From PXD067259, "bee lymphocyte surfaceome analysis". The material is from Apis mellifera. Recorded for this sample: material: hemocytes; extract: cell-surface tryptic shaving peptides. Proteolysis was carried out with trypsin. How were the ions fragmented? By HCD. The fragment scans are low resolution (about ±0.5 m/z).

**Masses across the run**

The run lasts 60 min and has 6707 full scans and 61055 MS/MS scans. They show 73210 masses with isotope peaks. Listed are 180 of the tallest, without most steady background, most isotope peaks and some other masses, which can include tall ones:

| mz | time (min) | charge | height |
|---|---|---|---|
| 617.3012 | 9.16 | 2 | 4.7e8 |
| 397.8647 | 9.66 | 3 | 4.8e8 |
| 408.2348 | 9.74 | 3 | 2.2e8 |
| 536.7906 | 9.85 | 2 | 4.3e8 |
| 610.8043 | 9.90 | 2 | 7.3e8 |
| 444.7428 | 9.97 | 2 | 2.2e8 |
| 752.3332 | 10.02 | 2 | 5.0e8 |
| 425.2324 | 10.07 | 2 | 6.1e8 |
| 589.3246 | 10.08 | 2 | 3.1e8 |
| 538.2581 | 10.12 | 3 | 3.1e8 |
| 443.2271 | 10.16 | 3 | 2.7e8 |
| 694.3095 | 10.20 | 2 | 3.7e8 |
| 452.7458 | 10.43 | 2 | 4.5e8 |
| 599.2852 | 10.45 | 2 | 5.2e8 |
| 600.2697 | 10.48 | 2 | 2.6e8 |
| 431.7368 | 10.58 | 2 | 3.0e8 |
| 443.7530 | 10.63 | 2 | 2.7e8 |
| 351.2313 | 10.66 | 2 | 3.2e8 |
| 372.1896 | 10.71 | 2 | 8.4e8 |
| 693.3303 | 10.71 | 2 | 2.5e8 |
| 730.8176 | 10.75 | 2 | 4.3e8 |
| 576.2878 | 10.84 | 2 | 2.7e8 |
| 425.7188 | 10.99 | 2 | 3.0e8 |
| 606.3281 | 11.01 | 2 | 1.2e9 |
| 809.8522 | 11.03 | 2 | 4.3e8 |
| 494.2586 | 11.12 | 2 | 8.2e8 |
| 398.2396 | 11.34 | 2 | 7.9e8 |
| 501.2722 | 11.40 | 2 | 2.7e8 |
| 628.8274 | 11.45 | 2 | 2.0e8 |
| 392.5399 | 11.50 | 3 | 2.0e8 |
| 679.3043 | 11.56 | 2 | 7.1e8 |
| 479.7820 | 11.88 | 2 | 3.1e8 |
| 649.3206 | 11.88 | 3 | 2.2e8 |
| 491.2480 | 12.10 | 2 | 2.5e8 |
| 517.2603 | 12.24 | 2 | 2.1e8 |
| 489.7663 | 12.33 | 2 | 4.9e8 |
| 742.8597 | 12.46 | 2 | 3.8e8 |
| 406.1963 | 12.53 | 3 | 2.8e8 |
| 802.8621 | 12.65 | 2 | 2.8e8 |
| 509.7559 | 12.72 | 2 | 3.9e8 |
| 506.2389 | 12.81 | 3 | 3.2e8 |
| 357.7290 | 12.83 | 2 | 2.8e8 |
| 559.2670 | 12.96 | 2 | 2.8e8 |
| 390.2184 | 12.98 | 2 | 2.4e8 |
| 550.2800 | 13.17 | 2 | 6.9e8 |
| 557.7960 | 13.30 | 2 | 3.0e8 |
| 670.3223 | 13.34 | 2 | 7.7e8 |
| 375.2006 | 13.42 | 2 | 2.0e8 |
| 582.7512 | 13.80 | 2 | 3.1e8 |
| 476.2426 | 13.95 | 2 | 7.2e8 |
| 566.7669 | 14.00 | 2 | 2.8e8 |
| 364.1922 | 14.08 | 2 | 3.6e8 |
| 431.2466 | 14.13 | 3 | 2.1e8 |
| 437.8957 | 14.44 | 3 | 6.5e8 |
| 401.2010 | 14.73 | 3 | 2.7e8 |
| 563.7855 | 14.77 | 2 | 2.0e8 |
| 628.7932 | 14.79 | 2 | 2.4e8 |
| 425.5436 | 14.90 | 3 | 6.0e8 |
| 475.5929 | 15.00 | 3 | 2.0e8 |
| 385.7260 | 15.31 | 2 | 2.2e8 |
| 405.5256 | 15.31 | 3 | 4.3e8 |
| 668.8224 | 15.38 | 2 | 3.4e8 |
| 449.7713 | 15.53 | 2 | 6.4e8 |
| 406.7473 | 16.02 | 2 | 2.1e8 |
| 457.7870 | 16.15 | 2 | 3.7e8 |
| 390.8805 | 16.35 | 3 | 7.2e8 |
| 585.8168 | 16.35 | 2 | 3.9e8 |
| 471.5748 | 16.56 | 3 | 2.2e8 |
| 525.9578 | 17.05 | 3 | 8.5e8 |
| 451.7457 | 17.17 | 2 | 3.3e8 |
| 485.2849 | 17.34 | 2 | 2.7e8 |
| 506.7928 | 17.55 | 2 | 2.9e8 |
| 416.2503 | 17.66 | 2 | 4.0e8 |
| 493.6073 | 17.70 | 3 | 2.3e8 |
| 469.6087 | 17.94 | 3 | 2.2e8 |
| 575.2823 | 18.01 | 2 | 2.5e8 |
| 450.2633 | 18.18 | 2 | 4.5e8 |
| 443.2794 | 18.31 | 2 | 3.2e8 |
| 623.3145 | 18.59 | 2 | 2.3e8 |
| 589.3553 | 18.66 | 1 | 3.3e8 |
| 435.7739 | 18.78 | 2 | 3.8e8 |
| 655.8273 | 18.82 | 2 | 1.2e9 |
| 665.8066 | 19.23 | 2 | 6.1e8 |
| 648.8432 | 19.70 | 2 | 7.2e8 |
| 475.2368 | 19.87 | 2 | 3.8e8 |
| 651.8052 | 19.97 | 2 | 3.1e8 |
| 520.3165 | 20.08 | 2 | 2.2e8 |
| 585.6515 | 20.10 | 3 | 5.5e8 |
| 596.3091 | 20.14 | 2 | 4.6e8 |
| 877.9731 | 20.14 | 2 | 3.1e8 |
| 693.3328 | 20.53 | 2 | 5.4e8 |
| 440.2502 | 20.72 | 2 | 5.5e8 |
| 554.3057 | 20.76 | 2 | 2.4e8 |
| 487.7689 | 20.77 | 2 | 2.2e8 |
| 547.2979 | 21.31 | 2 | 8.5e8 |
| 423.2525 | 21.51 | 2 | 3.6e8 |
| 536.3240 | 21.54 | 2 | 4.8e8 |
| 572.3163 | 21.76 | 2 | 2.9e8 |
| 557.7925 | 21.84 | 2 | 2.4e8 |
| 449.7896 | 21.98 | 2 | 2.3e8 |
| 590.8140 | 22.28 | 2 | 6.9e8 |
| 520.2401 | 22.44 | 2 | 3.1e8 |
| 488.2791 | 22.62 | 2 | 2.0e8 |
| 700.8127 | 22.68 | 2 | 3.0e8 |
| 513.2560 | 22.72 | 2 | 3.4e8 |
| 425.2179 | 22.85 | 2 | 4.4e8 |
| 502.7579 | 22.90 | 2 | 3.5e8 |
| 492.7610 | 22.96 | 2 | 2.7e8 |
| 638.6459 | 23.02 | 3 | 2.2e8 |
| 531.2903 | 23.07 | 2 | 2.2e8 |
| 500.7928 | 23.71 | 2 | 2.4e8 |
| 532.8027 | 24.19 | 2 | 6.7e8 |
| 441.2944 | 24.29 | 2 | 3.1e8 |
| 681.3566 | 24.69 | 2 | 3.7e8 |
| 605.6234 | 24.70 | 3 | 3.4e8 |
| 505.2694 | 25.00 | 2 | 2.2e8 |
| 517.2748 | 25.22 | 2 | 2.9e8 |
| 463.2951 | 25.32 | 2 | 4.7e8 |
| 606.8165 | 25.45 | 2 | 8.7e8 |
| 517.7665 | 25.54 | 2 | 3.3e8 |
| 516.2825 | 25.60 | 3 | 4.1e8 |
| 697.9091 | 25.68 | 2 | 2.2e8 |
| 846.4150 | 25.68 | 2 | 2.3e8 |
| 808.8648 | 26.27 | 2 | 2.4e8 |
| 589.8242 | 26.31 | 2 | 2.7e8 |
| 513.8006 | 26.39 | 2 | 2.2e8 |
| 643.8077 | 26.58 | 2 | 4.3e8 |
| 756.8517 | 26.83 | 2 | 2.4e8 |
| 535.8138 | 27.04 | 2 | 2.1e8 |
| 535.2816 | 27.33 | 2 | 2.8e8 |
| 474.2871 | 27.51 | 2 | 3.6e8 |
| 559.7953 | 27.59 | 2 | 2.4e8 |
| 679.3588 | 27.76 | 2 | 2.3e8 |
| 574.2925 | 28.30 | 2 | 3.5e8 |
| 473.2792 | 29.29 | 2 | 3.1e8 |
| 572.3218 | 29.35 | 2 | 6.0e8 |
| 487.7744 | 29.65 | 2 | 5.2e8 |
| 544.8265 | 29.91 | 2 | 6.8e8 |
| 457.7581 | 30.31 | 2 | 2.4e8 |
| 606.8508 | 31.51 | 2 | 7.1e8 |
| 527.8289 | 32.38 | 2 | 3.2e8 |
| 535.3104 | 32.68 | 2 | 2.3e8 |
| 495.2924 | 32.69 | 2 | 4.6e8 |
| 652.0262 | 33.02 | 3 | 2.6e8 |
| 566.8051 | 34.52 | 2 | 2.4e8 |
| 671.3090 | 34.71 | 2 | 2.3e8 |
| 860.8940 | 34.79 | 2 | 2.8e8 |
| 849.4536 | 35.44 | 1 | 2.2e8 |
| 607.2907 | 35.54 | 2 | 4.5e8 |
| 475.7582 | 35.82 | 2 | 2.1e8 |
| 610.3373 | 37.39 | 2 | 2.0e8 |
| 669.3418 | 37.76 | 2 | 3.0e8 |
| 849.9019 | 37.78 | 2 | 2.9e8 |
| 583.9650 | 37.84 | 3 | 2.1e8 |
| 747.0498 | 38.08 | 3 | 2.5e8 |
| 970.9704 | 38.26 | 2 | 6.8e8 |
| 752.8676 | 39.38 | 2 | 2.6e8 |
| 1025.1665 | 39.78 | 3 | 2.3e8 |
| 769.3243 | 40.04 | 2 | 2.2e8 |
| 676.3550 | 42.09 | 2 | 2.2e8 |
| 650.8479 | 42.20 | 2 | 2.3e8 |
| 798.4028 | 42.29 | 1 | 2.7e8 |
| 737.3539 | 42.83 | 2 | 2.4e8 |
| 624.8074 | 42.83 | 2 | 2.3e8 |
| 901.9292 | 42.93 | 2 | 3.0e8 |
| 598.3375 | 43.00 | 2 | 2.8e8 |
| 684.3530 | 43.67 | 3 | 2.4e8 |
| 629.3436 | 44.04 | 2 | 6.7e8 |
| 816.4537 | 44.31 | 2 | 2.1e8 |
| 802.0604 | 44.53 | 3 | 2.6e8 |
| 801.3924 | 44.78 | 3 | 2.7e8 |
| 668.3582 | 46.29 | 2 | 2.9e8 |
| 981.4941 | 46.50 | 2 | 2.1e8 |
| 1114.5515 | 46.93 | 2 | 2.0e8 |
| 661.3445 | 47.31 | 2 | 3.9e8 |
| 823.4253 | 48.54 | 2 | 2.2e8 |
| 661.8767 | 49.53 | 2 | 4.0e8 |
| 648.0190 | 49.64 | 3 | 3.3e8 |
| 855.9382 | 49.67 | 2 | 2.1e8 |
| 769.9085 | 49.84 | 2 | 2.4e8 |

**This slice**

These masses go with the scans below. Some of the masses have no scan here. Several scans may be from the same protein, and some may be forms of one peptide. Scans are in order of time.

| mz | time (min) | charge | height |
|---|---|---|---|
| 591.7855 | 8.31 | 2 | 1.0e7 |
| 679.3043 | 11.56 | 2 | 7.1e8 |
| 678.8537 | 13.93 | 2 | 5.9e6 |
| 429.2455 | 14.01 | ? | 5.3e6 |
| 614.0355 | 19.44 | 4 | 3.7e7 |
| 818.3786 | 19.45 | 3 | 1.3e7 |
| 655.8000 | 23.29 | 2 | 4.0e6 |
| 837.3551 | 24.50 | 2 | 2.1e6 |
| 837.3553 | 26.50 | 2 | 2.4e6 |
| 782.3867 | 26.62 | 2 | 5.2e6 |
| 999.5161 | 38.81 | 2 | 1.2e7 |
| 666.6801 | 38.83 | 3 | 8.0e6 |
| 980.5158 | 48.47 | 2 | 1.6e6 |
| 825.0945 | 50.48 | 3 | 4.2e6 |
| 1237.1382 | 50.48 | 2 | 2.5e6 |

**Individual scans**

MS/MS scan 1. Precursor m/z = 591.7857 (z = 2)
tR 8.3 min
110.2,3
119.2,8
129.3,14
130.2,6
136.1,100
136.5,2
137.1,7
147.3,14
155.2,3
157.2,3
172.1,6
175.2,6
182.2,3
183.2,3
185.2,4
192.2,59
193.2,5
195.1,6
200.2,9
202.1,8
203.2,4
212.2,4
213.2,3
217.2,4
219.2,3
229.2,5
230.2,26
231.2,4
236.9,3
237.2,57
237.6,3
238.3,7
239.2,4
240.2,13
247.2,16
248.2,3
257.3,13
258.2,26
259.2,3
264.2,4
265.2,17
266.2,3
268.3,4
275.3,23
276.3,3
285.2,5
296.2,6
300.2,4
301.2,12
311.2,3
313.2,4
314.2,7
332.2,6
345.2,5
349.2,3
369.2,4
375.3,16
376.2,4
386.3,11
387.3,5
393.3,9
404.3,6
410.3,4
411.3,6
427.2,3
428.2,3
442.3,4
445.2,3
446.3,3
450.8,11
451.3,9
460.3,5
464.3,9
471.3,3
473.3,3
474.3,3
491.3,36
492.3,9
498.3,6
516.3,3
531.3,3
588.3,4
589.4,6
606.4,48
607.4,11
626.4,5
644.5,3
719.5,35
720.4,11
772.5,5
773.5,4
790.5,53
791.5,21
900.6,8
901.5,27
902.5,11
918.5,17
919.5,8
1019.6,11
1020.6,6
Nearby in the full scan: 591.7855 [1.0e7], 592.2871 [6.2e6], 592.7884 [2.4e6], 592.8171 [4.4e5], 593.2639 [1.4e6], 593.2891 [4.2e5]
What it could be:
- YTQAIDSEQK (confident, 99%)
Protein: ATP synthase subunit d, mitochondrial (LOC410557, A0A7M7GTN2)
Fragment annotation: 147.3 (y1+) | 237.2 (a2+) | 247.2 (b2-H2O+) | 257.3 (y2-H2O+) | 258.2 (y2-NH3+) | 265.2 (b2+) | 275.3 (y2+) | 375.3 (b3-H2O+) | 386.3 (y3-H2O+) | 393.3 (b3+) | 404.3 (y3+) | 446.3 (b4-H2O+) | 450.8 (y8-H2O++) | 464.3 (b4+) | 473.3 (y4-H2O+) | 491.3 (y4+) | 492.3 (y4+ isotope) | 588.3 (y5-H2O+) | 589.4 (y5-NH3+) | 606.4 (y5+) | 607.4 (y5+ isotope) | 719.5 (y6+) | 720.4 (y6+ isotope) | 772.5 (y7-H2O+) | 790.5 (y7+) | 791.5 (y7+ isotope) | 900.6 (y8-H2O+) | 901.5 (y8-NH3+) | 902.5 (y8-NH3+ isotope) | 918.5 (y8+) | 919.5 (y8+ isotope) | 1019.6 (y9+) | 1020.6 (y9+ isotope)

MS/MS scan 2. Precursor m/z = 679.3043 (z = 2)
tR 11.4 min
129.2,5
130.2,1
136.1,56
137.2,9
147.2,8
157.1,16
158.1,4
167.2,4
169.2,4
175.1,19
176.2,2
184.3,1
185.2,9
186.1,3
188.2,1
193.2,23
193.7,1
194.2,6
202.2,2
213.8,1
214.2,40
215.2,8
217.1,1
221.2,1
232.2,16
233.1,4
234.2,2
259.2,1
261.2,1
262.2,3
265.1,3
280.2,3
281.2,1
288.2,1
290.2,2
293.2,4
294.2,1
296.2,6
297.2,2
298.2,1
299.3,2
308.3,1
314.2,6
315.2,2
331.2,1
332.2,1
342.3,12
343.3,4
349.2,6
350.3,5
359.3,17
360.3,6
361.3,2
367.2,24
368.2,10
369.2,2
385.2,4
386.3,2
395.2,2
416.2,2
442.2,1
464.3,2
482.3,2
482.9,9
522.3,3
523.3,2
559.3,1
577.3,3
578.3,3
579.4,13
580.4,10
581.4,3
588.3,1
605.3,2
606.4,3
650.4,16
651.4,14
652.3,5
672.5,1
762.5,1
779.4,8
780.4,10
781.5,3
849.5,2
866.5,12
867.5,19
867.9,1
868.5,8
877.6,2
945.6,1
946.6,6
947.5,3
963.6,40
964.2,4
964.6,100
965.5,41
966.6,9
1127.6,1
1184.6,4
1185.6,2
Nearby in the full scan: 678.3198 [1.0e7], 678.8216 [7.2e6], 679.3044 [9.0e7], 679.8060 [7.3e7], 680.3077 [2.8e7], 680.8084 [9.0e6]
What it could be: no peptide assigned

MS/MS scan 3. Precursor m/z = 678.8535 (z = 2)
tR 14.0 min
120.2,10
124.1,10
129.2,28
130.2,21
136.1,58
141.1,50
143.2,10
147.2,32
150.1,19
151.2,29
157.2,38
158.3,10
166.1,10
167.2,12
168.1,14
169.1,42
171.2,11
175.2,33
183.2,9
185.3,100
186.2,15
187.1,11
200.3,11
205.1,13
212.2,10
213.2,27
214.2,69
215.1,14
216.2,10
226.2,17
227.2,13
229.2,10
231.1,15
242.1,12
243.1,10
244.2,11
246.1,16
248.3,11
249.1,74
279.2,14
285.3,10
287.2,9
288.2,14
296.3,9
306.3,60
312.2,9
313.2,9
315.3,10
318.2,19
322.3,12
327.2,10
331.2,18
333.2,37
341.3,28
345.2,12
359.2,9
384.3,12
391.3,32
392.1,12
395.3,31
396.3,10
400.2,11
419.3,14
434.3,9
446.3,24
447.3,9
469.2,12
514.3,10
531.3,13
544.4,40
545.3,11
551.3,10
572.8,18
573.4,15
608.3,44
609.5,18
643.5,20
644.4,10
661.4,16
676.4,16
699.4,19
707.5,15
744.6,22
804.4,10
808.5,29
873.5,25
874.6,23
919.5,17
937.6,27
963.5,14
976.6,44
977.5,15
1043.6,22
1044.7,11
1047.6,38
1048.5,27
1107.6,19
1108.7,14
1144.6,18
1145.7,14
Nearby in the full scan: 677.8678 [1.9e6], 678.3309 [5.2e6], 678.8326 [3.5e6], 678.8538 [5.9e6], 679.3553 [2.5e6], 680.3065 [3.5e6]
What it could be:
- VLPAGDQTEIGEK (confident, 99%)
Protein: ABC-type glutathione-S-conjugate transporter (LOC412217, A0A7M7GLJ8)
Fragment annotation: 147.2 (y1+) | 185.3 (a2+) | 213.2 (b2+) | 315.3 (y3-H2O+) | 333.2 (y3+) | 446.3 (y4+) | 447.3 (y4+ isotope) | 676.4 (y6+) | 804.4 (y7+) | 919.5 (y8+) | 976.6 (y9+) | 977.5 (y9+ isotope) | 1047.6 (y10+) | 1048.5 (y10+ isotope) | 1144.6 (y11+) | 1145.7 (y11+ isotope)

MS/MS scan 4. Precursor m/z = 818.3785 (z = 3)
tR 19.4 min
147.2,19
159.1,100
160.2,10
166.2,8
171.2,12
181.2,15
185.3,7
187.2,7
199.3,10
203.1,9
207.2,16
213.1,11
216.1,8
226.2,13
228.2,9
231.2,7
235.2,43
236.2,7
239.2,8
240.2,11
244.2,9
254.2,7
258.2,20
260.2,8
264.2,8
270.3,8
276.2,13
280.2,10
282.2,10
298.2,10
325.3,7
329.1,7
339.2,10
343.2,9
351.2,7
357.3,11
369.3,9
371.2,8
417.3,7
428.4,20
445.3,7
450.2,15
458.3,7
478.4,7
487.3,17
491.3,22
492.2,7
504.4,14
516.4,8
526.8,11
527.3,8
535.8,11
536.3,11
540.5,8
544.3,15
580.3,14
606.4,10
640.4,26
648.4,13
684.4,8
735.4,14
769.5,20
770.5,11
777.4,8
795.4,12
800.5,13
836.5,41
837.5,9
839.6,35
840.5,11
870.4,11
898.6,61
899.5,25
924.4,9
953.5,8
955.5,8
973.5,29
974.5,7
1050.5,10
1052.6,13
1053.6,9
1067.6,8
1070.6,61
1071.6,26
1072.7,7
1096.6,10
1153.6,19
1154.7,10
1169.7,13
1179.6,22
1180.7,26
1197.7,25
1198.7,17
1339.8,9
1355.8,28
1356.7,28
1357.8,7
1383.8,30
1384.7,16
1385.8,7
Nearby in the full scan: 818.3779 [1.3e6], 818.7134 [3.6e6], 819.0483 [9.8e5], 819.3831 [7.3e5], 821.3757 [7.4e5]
What it could be:
- GTLRPDEEPTTWPHTEDSQEK (confident, 99%)
Protein: ATP synthase subunit d, mitochondrial (LOC410557, A0A7M7GTN2)
Fragment annotation: 147.2 (y1+) | 244.2 (a3+) | 254.2 (b3-H2O+) | 276.2 (y2+) | 428.4 (b4+) | 487.3 (y8++ or y12+++) | 491.3 (y4+) | 492.2 (y4+ isotope) | 606.4 (y5+) | 640.4 (b6+) | 735.4 (y6+) | 769.5 (b7+) | 770.5 (b7+ isotope) | 800.5 (b14-H2O++) | 836.5 (y7+) | 837.5 (y7+ isotope) | 898.6 (b8+) | 899.5 (b8+ isotope) | 955.5 (y8-H2O+) | 973.5 (y8+) | 974.5 (y8+ isotope) | 1052.6 (y9-H2O+) | 1053.6 (y9-H2O+ isotope) | 1070.6 (y9+) | 1071.6 (y9+ isotope) | 1096.6 (b10+) | 1179.6 (b11-H2O+) | 1197.7 (b11+) | 1383.8 (b12+) | 1384.7 (b12+ isotope)

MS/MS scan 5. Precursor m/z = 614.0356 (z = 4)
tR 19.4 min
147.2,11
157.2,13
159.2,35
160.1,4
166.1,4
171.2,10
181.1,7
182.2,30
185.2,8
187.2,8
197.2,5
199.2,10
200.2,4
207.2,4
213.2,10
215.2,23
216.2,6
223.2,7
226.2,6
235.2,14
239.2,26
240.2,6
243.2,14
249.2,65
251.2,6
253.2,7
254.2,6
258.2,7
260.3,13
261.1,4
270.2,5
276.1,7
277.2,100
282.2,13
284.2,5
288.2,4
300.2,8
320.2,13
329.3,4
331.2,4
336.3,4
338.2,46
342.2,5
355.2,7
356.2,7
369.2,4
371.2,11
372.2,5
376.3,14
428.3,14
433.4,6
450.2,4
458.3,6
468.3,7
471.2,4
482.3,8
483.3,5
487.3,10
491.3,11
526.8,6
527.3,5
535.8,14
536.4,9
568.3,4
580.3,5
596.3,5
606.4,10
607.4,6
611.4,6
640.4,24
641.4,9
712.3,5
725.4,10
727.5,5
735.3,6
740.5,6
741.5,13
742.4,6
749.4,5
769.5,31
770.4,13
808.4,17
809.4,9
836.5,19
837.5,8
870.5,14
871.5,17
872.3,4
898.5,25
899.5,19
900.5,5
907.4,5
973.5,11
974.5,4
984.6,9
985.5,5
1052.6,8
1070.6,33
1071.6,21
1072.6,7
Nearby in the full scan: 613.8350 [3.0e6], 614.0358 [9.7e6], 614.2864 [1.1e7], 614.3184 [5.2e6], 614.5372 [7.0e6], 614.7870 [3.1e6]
The same neutral mass as scan 4, in a different charge state and at about the same time. The peaks in common include scan 4's b8+, y1+, y4+, y5+, y6+, y7+, y8+ and y9+.
What it could be:
- GTLRPDEEPTTWPHTEDSQEK (confident, 99%)
Protein: ATP synthase subunit d, mitochondrial (LOC410557, A0A7M7GTN2)
Fragment annotation: 147.2 (y1+) | 159.2 (immonium W) | 258.2 (y2-H2O+) | 428.3 (b4+) | 487.3 (y8++ or y12+++) | 491.3 (y4+) | 535.8 (y9++) | 606.4 (y5+) | 640.4 (b6+) | 641.4 (b6+ isotope) | 735.3 (y6+) | 769.5 (b7+) | 770.4 (b7+ isotope) | 836.5 (y7+) | 837.5 (y7+ isotope) | 870.5 (a8+) | 898.5 (b8+) | 907.4 (y15++) | 973.5 (y8+) | 974.5 (y8+ isotope) | 1070.6 (y9+) | 1071.6 (y9+ isotope)

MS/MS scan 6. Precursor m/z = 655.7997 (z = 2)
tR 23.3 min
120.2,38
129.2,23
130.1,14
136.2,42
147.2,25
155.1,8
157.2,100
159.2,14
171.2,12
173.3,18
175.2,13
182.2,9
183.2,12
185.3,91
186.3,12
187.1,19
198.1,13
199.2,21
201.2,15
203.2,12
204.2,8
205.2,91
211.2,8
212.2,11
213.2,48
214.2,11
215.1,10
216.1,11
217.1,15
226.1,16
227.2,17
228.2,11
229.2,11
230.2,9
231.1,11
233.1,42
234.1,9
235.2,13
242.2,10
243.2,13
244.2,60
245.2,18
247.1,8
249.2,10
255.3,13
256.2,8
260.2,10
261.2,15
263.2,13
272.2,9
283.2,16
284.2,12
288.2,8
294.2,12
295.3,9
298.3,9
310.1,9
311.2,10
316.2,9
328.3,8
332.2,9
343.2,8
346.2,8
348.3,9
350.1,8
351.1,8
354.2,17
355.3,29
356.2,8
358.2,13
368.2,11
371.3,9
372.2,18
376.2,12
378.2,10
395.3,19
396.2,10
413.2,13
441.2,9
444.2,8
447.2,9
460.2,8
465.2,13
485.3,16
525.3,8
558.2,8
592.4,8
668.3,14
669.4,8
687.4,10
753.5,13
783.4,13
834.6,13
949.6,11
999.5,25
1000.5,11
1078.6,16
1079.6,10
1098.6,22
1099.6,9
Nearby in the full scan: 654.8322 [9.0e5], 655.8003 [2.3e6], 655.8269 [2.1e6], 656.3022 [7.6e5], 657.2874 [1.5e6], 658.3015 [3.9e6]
What it could be:
- TMEDFSDIQPK (confident, 99%)
Protein: ATP synthase subunit d, mitochondrial (LOC410557, A0A7M7GTN2)
Fragment annotation: 120.2 (immonium F) | 129.2 (y1-H2O+) | 147.2 (y1+) | 205.2 (a2+) | 226.1 (y2-H2O+) | 227.2 (y2-NH3+) | 233.1 (b2+) | 244.2 (y2+) | 354.2 (y3-H2O+) | 355.3 (y3-NH3+) | 356.2 (y3-NH3+ isotope) | 372.2 (y3+) | 485.3 (y4+) | 687.4 (y6+) | 834.6 (y7+) | 949.6 (y8+) | 1078.6 (y9+) | 1079.6 (y9+ isotope)

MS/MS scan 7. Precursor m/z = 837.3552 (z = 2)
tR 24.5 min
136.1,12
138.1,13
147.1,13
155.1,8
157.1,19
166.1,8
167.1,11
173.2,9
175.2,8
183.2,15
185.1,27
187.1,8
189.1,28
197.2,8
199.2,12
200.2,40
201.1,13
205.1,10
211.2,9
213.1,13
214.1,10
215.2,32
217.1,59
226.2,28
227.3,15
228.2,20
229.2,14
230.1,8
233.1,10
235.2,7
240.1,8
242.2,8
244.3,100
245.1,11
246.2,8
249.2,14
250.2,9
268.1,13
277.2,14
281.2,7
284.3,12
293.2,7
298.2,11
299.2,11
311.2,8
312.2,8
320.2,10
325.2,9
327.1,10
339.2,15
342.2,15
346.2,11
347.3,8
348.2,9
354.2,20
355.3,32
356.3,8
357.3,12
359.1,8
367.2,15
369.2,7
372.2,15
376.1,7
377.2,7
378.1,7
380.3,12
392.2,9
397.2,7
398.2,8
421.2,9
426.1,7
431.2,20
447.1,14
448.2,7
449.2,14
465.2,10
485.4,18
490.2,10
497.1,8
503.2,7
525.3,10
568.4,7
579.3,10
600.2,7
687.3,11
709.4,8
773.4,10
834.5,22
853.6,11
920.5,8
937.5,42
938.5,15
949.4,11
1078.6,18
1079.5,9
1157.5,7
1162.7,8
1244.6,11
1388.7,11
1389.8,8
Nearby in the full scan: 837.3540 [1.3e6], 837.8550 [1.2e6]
Relative to scan 6, the neutral mass is about 363.11 Da heavier. Shared peaks include that scan's y1+, y2+, y3+, y4+, y6+, y7+, y8+ and y9+.
What it could be:
- SEMTM[+15.9949]EDFSDIQPK (likely, 65%)
- SEM[+15.9949]TMEDFSDIQPK (unlikely, 30%)
Protein: ATP synthase subunit d, mitochondrial (LOC410557, A0A7M7GTN2)
Fragment annotation, taking the likeliest candidate: 147.1 (y1+) | 189.1 (a2+) | 217.1 (b2+) | 226.2 (y2-H2O+) | 244.3 (y2+) | 320.2 (a3+) | 348.2 (b3+) | 354.2 (y3-H2O+) | 355.3 (y3-NH3+) | 356.3 (y3-NH3+ isotope) | 372.2 (y3+) | 421.2 (a4+) | 431.2 (b4-H2O+) | 449.2 (b4+) | 485.4 (y4+) | 568.4 (a5+) | 600.2 (y5+) | 687.3 (y6+) | 834.5 (y7+) | 949.4 (y8+) | 1078.6 (y9+) | 1079.5 (y9+ isotope)

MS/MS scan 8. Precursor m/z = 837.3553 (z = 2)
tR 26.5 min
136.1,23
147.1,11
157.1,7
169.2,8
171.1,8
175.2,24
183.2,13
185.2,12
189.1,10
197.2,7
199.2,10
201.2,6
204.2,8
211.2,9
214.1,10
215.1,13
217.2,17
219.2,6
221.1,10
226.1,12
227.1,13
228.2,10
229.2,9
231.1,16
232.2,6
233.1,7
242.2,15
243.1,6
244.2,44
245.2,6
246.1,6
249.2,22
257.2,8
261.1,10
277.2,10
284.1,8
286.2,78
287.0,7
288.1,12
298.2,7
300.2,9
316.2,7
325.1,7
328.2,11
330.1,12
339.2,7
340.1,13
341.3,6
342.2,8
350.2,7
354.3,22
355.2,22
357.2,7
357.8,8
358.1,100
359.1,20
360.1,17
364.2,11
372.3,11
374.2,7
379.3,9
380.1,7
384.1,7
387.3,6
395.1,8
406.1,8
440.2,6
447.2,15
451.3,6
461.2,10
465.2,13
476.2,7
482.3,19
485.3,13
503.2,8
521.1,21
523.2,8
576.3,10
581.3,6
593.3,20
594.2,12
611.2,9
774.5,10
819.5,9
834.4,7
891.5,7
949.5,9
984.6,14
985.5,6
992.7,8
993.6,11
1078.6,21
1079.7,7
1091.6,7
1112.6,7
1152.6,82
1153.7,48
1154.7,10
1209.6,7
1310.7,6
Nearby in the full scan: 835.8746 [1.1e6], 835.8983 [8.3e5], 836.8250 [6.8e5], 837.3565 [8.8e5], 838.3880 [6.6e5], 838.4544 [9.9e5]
Compared with scan 6, the neutral mass is about 363.11 Da heavier. The peaks in common include scan 6's y1+, y2+, y3+, y4+, y7+, y8+ and y9+.
What it could be:
- SEM[+15.9949]TMEDFSDIQPK (probable, 90%)
Protein: ATP synthase subunit d, mitochondrial (LOC410557, A0A7M7GTN2)
Fragment annotation: 147.1 (y1+) | 189.1 (a2+) | 199.2 (b2-H2O+) | 217.2 (b2+) | 226.1 (y2-H2O+) | 227.1 (y2-NH3+) | 244.2 (y2+) | 354.3 (y3-H2O+) | 364.2 (b3+) | 372.3 (y3+) | 447.2 (b4-H2O+) | 465.2 (b4+) | 485.3 (y4+) | 834.4 (y7+) | 949.5 (y8+) | 1078.6 (y9+) | 1079.7 (y9+ isotope) | 1209.6 (y10+) | 1310.7 (y11+)

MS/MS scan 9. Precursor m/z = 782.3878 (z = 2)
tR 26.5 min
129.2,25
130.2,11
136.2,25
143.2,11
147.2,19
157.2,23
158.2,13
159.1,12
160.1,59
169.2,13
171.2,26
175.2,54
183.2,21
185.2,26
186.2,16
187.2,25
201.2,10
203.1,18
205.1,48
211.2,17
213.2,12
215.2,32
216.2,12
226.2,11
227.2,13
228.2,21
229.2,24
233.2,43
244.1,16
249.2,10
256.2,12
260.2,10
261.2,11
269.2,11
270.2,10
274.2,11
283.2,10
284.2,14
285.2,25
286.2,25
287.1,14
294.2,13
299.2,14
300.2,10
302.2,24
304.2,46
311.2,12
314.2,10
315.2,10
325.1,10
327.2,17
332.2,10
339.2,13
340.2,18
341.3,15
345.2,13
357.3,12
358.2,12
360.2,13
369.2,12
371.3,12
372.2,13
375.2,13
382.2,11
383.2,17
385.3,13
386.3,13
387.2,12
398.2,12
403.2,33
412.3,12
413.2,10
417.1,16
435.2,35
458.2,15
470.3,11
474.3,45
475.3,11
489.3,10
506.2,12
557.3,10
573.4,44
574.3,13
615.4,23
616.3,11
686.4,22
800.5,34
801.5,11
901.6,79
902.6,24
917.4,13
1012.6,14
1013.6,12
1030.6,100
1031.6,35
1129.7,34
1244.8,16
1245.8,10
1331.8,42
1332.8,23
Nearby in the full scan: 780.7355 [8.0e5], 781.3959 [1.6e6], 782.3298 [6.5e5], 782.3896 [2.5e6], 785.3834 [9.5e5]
What it could be:
- MTSDVETNIVAVER (confident, 99%)
Protein: ABC-type glutathione-S-conjugate transporter (LOC412217, A0A7M7GLJ8)
Fragment annotation: 157.2 (y1-H2O+) | 175.2 (y1+) | 205.1 (a2+) | 215.2 (b2-H2O+) | 233.2 (b2+) | 286.2 (y2-H2O+) | 302.2 (b3-H2O+) | 304.2 (y2+) | 385.3 (y3-H2O+) | 403.2 (y3+) | 435.2 (b4+) | 474.3 (y4+) | 475.3 (y4+ isotope) | 506.2 (a5+) | 573.4 (y5+) | 574.3 (y5+ isotope) | 686.4 (y6+) | 800.5 (y7+) | 801.5 (y7+ isotope) | 901.6 (y8+) | 902.6 (y8+ isotope) | 1012.6 (y9-H2O+) | 1030.6 (y9+) | 1031.6 (y9+ isotope) | 1129.7 (y10+) | 1244.8 (y11+) | 1245.8 (y11+ isotope) | 1331.8 (y12+) | 1332.8 (y12+ isotope)

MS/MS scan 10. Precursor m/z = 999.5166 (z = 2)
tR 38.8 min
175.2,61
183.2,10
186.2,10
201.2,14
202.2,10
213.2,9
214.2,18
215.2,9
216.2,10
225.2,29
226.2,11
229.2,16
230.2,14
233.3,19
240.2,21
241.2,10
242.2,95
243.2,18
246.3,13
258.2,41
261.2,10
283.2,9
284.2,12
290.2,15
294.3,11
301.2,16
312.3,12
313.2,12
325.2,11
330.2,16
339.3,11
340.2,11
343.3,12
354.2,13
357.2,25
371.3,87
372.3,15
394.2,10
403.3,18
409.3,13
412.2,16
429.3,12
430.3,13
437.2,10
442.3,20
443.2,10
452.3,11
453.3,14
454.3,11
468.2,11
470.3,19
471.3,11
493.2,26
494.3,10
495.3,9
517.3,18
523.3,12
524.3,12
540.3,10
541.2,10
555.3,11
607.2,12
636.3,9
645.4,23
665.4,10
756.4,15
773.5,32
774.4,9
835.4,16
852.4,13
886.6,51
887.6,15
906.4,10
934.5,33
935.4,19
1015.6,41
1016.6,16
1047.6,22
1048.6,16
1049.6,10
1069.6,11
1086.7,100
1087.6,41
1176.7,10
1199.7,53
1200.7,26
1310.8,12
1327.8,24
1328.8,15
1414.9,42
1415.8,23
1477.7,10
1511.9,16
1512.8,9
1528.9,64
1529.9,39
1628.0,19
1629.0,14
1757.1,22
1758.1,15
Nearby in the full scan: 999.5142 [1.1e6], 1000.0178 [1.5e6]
What it could be:
- IQEVNSQIAELQQNLDR (confident, 99%)
Protein: ATP synthase subunit d, mitochondrial (LOC410557, A0A7M7GTN2)
Fragment annotation: 175.2 (y1+) | 214.2 (a2+) | 225.2 (b2-NH3+) | 242.2 (b2+) | 290.2 (y2+) | 343.3 (a3+) | 354.2 (b3-NH3+) | 371.3 (b3+) | 372.3 (b3+ isotope) | 403.3 (y3+) | 442.3 (a4+) | 452.3 (b4-H2O+) | 453.3 (b4-NH3+) | 470.3 (b4+) | 517.3 (y4+) | 645.4 (y5+) | 773.5 (y6+) | 774.4 (y6+ isotope) | 886.6 (y7+) | 887.6 (y7+ isotope) | 1015.6 (y8+) | 1016.6 (y8+ isotope) | 1086.7 (y9+) | 1087.6 (y9+ isotope) | 1199.7 (y10+) | 1200.7 (y10+ isotope) | 1327.8 (y11+) | 1328.8 (y11+ isotope) | 1414.9 (y12+) | 1415.8 (y12+ isotope) | 1528.9 (y13+) | 1529.9 (y13+ isotope) | 1628.0 (y14+) | 1629.0 (y14+ isotope) | 1757.1 (y15+) | 1758.1 (y15+ isotope)

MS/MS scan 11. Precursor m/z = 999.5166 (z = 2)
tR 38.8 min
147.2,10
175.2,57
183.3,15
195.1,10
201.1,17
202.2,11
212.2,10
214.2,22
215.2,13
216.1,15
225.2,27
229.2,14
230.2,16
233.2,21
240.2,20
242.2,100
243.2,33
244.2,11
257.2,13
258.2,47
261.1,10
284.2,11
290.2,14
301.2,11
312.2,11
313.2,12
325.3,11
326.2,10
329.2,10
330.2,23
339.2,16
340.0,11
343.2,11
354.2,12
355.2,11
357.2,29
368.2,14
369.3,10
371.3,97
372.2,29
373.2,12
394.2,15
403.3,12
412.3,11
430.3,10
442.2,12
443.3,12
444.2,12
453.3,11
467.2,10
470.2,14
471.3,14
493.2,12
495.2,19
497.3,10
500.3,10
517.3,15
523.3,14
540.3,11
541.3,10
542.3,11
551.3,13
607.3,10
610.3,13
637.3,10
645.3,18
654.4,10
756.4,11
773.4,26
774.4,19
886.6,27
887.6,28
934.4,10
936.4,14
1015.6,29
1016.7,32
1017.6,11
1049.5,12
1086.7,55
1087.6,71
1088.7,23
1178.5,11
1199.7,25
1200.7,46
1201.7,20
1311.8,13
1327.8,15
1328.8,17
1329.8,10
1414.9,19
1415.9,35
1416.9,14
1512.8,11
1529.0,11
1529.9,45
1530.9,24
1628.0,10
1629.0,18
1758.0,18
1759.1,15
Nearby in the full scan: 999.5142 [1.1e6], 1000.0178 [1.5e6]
Same precursor as scan 10 and at about the same time. The peaks in common include scan 10's y6+, y7+, y8+, y9+, y10+, y11+, y12+ and y14+.
What it could be:
- IQEVNSQIAELQQNLDR (confident, 99%)
Protein: ATP synthase subunit d, mitochondrial (LOC410557, A0A7M7GTN2)
Fragment annotation: 175.2 (y1+) | 214.2 (a2+) | 225.2 (b2-NH3+) | 242.2 (b2+) | 290.2 (y2+) | 343.2 (a3+) | 354.2 (b3-NH3+) | 371.3 (b3+) | 372.2 (b3+ isotope) | 403.3 (y3+) | 442.2 (a4+) | 453.3 (b4-NH3+) | 470.2 (b4+) | 500.3 (y4-NH3+) | 517.3 (y4+) | 645.3 (y5+) | 654.4 (b6-NH3+) | 773.4 (y6+) | 886.6 (y7+) | 1015.6 (y8+) | 1086.7 (y9+) | 1199.7 (y10+) | 1327.8 (y11+) | 1414.9 (y12+) | 1628.0 (y14+)

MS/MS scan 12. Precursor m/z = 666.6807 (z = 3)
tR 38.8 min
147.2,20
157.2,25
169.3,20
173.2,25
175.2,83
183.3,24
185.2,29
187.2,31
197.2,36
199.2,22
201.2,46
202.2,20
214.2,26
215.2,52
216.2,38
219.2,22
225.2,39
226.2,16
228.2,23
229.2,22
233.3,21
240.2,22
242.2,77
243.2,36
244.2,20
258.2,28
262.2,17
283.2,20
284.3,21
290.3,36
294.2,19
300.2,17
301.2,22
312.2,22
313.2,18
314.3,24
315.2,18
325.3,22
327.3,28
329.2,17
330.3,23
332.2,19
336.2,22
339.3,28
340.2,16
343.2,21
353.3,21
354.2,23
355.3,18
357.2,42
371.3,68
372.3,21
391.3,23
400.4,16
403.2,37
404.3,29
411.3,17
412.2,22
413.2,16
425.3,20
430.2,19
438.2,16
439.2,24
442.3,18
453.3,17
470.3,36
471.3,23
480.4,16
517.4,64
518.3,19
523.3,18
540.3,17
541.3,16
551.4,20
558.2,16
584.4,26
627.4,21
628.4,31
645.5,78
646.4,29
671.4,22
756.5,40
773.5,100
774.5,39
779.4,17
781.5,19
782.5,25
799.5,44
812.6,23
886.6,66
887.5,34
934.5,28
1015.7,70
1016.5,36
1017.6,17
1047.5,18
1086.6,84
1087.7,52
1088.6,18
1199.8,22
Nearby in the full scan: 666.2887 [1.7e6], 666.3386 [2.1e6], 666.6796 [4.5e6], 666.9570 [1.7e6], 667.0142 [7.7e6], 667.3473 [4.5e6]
The same neutral mass as scan 10, at another charge and at about the same time. Recurring here: that scan's y3+, y4+, y5+, y6+, y7+, y8+, y9+ and y10+.
What it could be:
- IQEVNSQIAELQQNLDR (confident, 99%)
Protein: ATP synthase subunit d, mitochondrial (LOC410557, A0A7M7GTN2)
Fragment annotation: 175.2 (y1+) | 214.2 (a2+) | 225.2 (b2-NH3+) | 242.2 (b2+) | 290.3 (y2+) | 353.3 (b3-H2O+) | 354.2 (b3-NH3+) | 371.3 (b3+) | 372.3 (b3+ isotope) | 403.2 (y3+) | 442.3 (a4+) | 453.3 (b4-NH3+) | 470.3 (b4+) | 517.4 (y4+) | 518.3 (y4+ isotope) | 584.4 (b5+) | 627.4 (y5-H2O+) | 645.5 (y5+) | 646.4 (y5+ isotope) | 671.4 (b6+) | 773.5 (y6+) | 774.5 (y6+ isotope) | 781.5 (b7-H2O+) | 782.5 (b7-NH3+) | 799.5 (b7+) | 886.6 (y7+) | 887.5 (y7+ isotope) | 1015.7 (y8+) | 1016.5 (y8+ isotope) | 1086.6 (y9+) | 1087.7 (y9+ isotope) | 1199.8 (y10+)

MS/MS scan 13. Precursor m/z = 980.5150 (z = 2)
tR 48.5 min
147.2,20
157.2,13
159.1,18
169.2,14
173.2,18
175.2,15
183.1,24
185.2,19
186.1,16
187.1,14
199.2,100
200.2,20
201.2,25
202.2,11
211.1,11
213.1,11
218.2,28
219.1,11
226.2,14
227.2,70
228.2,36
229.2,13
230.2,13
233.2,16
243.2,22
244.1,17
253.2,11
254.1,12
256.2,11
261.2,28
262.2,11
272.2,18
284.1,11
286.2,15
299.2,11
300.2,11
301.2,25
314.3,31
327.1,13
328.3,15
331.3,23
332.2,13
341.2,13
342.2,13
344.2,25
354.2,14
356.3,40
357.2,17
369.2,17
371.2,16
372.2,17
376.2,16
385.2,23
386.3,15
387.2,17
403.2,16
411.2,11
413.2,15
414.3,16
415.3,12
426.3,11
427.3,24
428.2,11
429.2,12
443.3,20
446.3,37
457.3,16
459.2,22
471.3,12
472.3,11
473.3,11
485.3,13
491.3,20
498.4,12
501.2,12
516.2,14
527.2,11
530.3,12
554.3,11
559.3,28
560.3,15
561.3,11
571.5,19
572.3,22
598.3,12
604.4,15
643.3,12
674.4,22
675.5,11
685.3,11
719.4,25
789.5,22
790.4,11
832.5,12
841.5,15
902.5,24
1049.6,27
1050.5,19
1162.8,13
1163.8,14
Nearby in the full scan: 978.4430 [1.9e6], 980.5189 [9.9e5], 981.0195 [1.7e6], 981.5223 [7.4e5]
What it could be:
- IIEAADGQIFIDDIDIAK (confident, 99%)
Protein: ABC-type glutathione-S-conjugate transporter (LOC412217, A0A7M7GLJ8)
Fragment annotation: 147.2 (y1+) | 199.2 (a2+) | 218.2 (y2+) | 227.2 (b2+) | 314.3 (y3-NH3+) | 328.3 (a3+) | 331.3 (y3+) | 356.3 (b3+) | 427.3 (b4+) | 429.2 (y4-NH3+) | 446.3 (y4+) | 498.4 (b5+) | 559.3 (y5+) | 674.4 (y6+) | 675.5 (y6+ isotope) | 789.5 (y7+) | 790.4 (y7+ isotope) | 902.5 (y8+) | 1049.6 (y9+) | 1050.5 (y9+ isotope) | 1162.8 (y10+)

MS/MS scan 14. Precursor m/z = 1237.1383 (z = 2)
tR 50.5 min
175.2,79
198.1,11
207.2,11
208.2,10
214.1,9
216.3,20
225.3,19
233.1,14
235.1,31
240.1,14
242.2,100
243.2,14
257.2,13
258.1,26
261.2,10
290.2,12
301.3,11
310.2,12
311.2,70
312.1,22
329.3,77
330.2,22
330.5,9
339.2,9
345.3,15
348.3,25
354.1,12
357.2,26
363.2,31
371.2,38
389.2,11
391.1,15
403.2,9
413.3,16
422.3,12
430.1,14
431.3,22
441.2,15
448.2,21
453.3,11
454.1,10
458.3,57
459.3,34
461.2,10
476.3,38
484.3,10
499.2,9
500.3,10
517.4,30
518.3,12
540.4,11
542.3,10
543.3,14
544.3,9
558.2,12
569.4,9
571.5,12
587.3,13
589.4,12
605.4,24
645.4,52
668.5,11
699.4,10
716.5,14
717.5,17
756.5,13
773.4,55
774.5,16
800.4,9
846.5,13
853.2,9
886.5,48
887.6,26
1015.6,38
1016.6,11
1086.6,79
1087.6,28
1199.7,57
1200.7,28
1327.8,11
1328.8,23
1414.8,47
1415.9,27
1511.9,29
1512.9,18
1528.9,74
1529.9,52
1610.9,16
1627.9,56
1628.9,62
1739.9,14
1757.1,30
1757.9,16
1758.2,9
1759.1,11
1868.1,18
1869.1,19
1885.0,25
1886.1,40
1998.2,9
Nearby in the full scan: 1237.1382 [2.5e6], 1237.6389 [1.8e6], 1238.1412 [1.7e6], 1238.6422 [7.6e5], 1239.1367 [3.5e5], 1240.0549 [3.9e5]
Relative to scan 12, the neutral mass is about 475.24 Da heavier. Shared peaks include that scan's y3+, y4+, y5+, y6+, y7+, y8+, y9+ and y10+. Shifted by that mass: that scan's b3+ to 846.5 (b7+ here).
What it could be:
- IQSFIQEVNSQIAELQQNLDR (confident, 99%)
Protein: ATP synthase subunit d, mitochondrial (LOC410557, A0A7M7GTN2)
Fragment annotation: 175.2 (y1+) | 214.1 (a2+) | 225.3 (b2-NH3+) | 242.2 (b2+) | 290.2 (y2+) | 301.3 (a3+) | 311.2 (b3-H2O+) | 329.3 (b3+) | 403.2 (y3+) | 458.3 (b4-H2O+) | 476.3 (b4+) | 500.3 (y4-NH3+) | 517.4 (y4+) | 518.3 (y4+ isotope) | 589.4 (b5+) | 645.4 (y5+) | 717.5 (b6+) | 756.5 (y6-NH3+) | 773.4 (y6+) | 774.5 (y6+ isotope) | 846.5 (b7+) | 886.5 (y7+) | 887.6 (y7+ isotope) | 1015.6 (y8+) | 1016.6 (y8+ isotope) | 1086.6 (y9+) | 1087.6 (y9+ isotope) | 1199.7 (y10+) | 1200.7 (y10+ isotope) | 1327.8 (y11+) | 1414.8 (y12+) | 1415.9 (y12+ isotope) | 1528.9 (y13+) | 1529.9 (y13+ isotope) | 1610.9 (y14-NH3+) | 1627.9 (y14+) | 1628.9 (y14+ isotope) | 1739.9 (y15-NH3+) | 1757.1 (y15+) | 1757.9 (y15+ isotope) | 1885.0 (y16+) | 1998.2 (y17+)

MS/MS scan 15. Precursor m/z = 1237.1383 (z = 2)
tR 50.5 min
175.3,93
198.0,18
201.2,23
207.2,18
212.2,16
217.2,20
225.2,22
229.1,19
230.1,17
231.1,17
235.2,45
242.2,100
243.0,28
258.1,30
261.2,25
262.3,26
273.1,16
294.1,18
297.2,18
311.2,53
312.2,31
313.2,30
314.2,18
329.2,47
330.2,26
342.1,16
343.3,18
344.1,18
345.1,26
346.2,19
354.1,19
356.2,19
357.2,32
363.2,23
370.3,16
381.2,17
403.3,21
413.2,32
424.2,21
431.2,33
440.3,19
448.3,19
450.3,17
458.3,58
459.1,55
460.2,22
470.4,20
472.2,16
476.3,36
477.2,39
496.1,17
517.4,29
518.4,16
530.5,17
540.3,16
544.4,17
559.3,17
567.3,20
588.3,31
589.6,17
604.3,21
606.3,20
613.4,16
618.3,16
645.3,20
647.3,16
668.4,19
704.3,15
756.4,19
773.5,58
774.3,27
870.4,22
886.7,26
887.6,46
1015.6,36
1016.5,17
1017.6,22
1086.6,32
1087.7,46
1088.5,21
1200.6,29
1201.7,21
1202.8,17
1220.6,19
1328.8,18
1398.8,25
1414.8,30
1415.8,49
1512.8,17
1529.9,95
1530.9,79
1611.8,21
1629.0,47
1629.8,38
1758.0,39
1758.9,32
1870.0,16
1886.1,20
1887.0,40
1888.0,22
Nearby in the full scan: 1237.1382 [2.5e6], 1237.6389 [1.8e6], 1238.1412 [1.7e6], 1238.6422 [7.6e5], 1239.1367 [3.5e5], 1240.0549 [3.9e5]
The same precursor as scan 14 and at about the same time. Recurring here: scan 14's y1+, y3+, y4+, y5+, y6+, y8+, y9+ and y12+.
What it could be:
- IQSFIQEVNSQIAELQQNLDR (confident, 99%)
Protein: ATP synthase subunit d, mitochondrial (LOC410557, A0A7M7GTN2)
Fragment annotation: 175.3 (y1+) | 225.2 (b2-NH3+) | 242.2 (b2+) | 311.2 (b3-H2O+) | 329.2 (b3+) | 403.3 (y3+) | 448.3 (a4+) | 458.3 (b4-H2O+) | 476.3 (b4+) | 517.4 (y4+) | 645.3 (y5+) | 756.4 (y6-NH3+) | 773.5 (y6+) | 774.3 (y6+ isotope) | 1015.6 (y8+) | 1016.5 (y8+ isotope) | 1086.6 (y9+) | 1414.8 (y12+)

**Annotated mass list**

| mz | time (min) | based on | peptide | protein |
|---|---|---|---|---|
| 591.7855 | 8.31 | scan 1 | YTQAIDSEQK | ATP synthase subunit d, mitochondrial (A0A7M7GTN2) |
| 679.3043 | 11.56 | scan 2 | no label | - |
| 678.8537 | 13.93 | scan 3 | VLPAGDQTEIGEK | ABC-type glutathione-S-conjugate transporter (A0A7M7GLJ8) |
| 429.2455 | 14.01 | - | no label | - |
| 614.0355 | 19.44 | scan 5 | GTLRPDEEPTTWPHTEDSQEK | ATP synthase subunit d, mitochondrial (A0A7M7GTN2) |
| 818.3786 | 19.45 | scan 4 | GTLRPDEEPTTWPHTEDSQEK | ATP synthase subunit d, mitochondrial (A0A7M7GTN2) |
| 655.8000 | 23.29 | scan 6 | TMEDFSDIQPK | ATP synthase subunit d, mitochondrial (A0A7M7GTN2) |
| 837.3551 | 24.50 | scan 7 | SEMTM[+15.9949]EDFSDIQPK (site uncertain) | ATP synthase subunit d, mitochondrial (A0A7M7GTN2) |
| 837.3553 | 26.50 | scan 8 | SEM[+15.9949]TMEDFSDIQPK | ATP synthase subunit d, mitochondrial (A0A7M7GTN2) |
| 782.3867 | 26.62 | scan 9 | MTSDVETNIVAVER | ABC-type glutathione-S-conjugate transporter (A0A7M7GLJ8) |
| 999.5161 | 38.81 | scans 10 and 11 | IQEVNSQIAELQQNLDR | ATP synthase subunit d, mitochondrial (A0A7M7GTN2) |
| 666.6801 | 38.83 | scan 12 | IQEVNSQIAELQQNLDR | ATP synthase subunit d, mitochondrial (A0A7M7GTN2) |
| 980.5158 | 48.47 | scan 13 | IIEAADGQIFIDDIDIAK | ABC-type glutathione-S-conjugate transporter (A0A7M7GLJ8) |
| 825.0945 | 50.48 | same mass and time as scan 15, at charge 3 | IQSFIQEVNSQIAELQQNLDR | ATP synthase subunit d, mitochondrial (A0A7M7GTN2) |
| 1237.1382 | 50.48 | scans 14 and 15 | IQSFIQEVNSQIAELQQNLDR | ATP synthase subunit d, mitochondrial (A0A7M7GTN2) |

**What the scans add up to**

- Scans 1, 4, 5, 6, 7, 8, 10, 11, 12, 14 and 15: 6 peptides of ATP synthase subunit d, mitochondrial (LOC410557, A0A7M7GTN2). These scans cover residues 84-93, 99-119 and 127-161 of its 174 residues.
- Scans 3, 9 and 13: 3 peptides of ABC-type glutathione-S-conjugate transporter (LOC412217, A0A7M7GLJ8). These scans cover residues 732-744, 1253-1266 and 1346-1363 of its 1536 residues.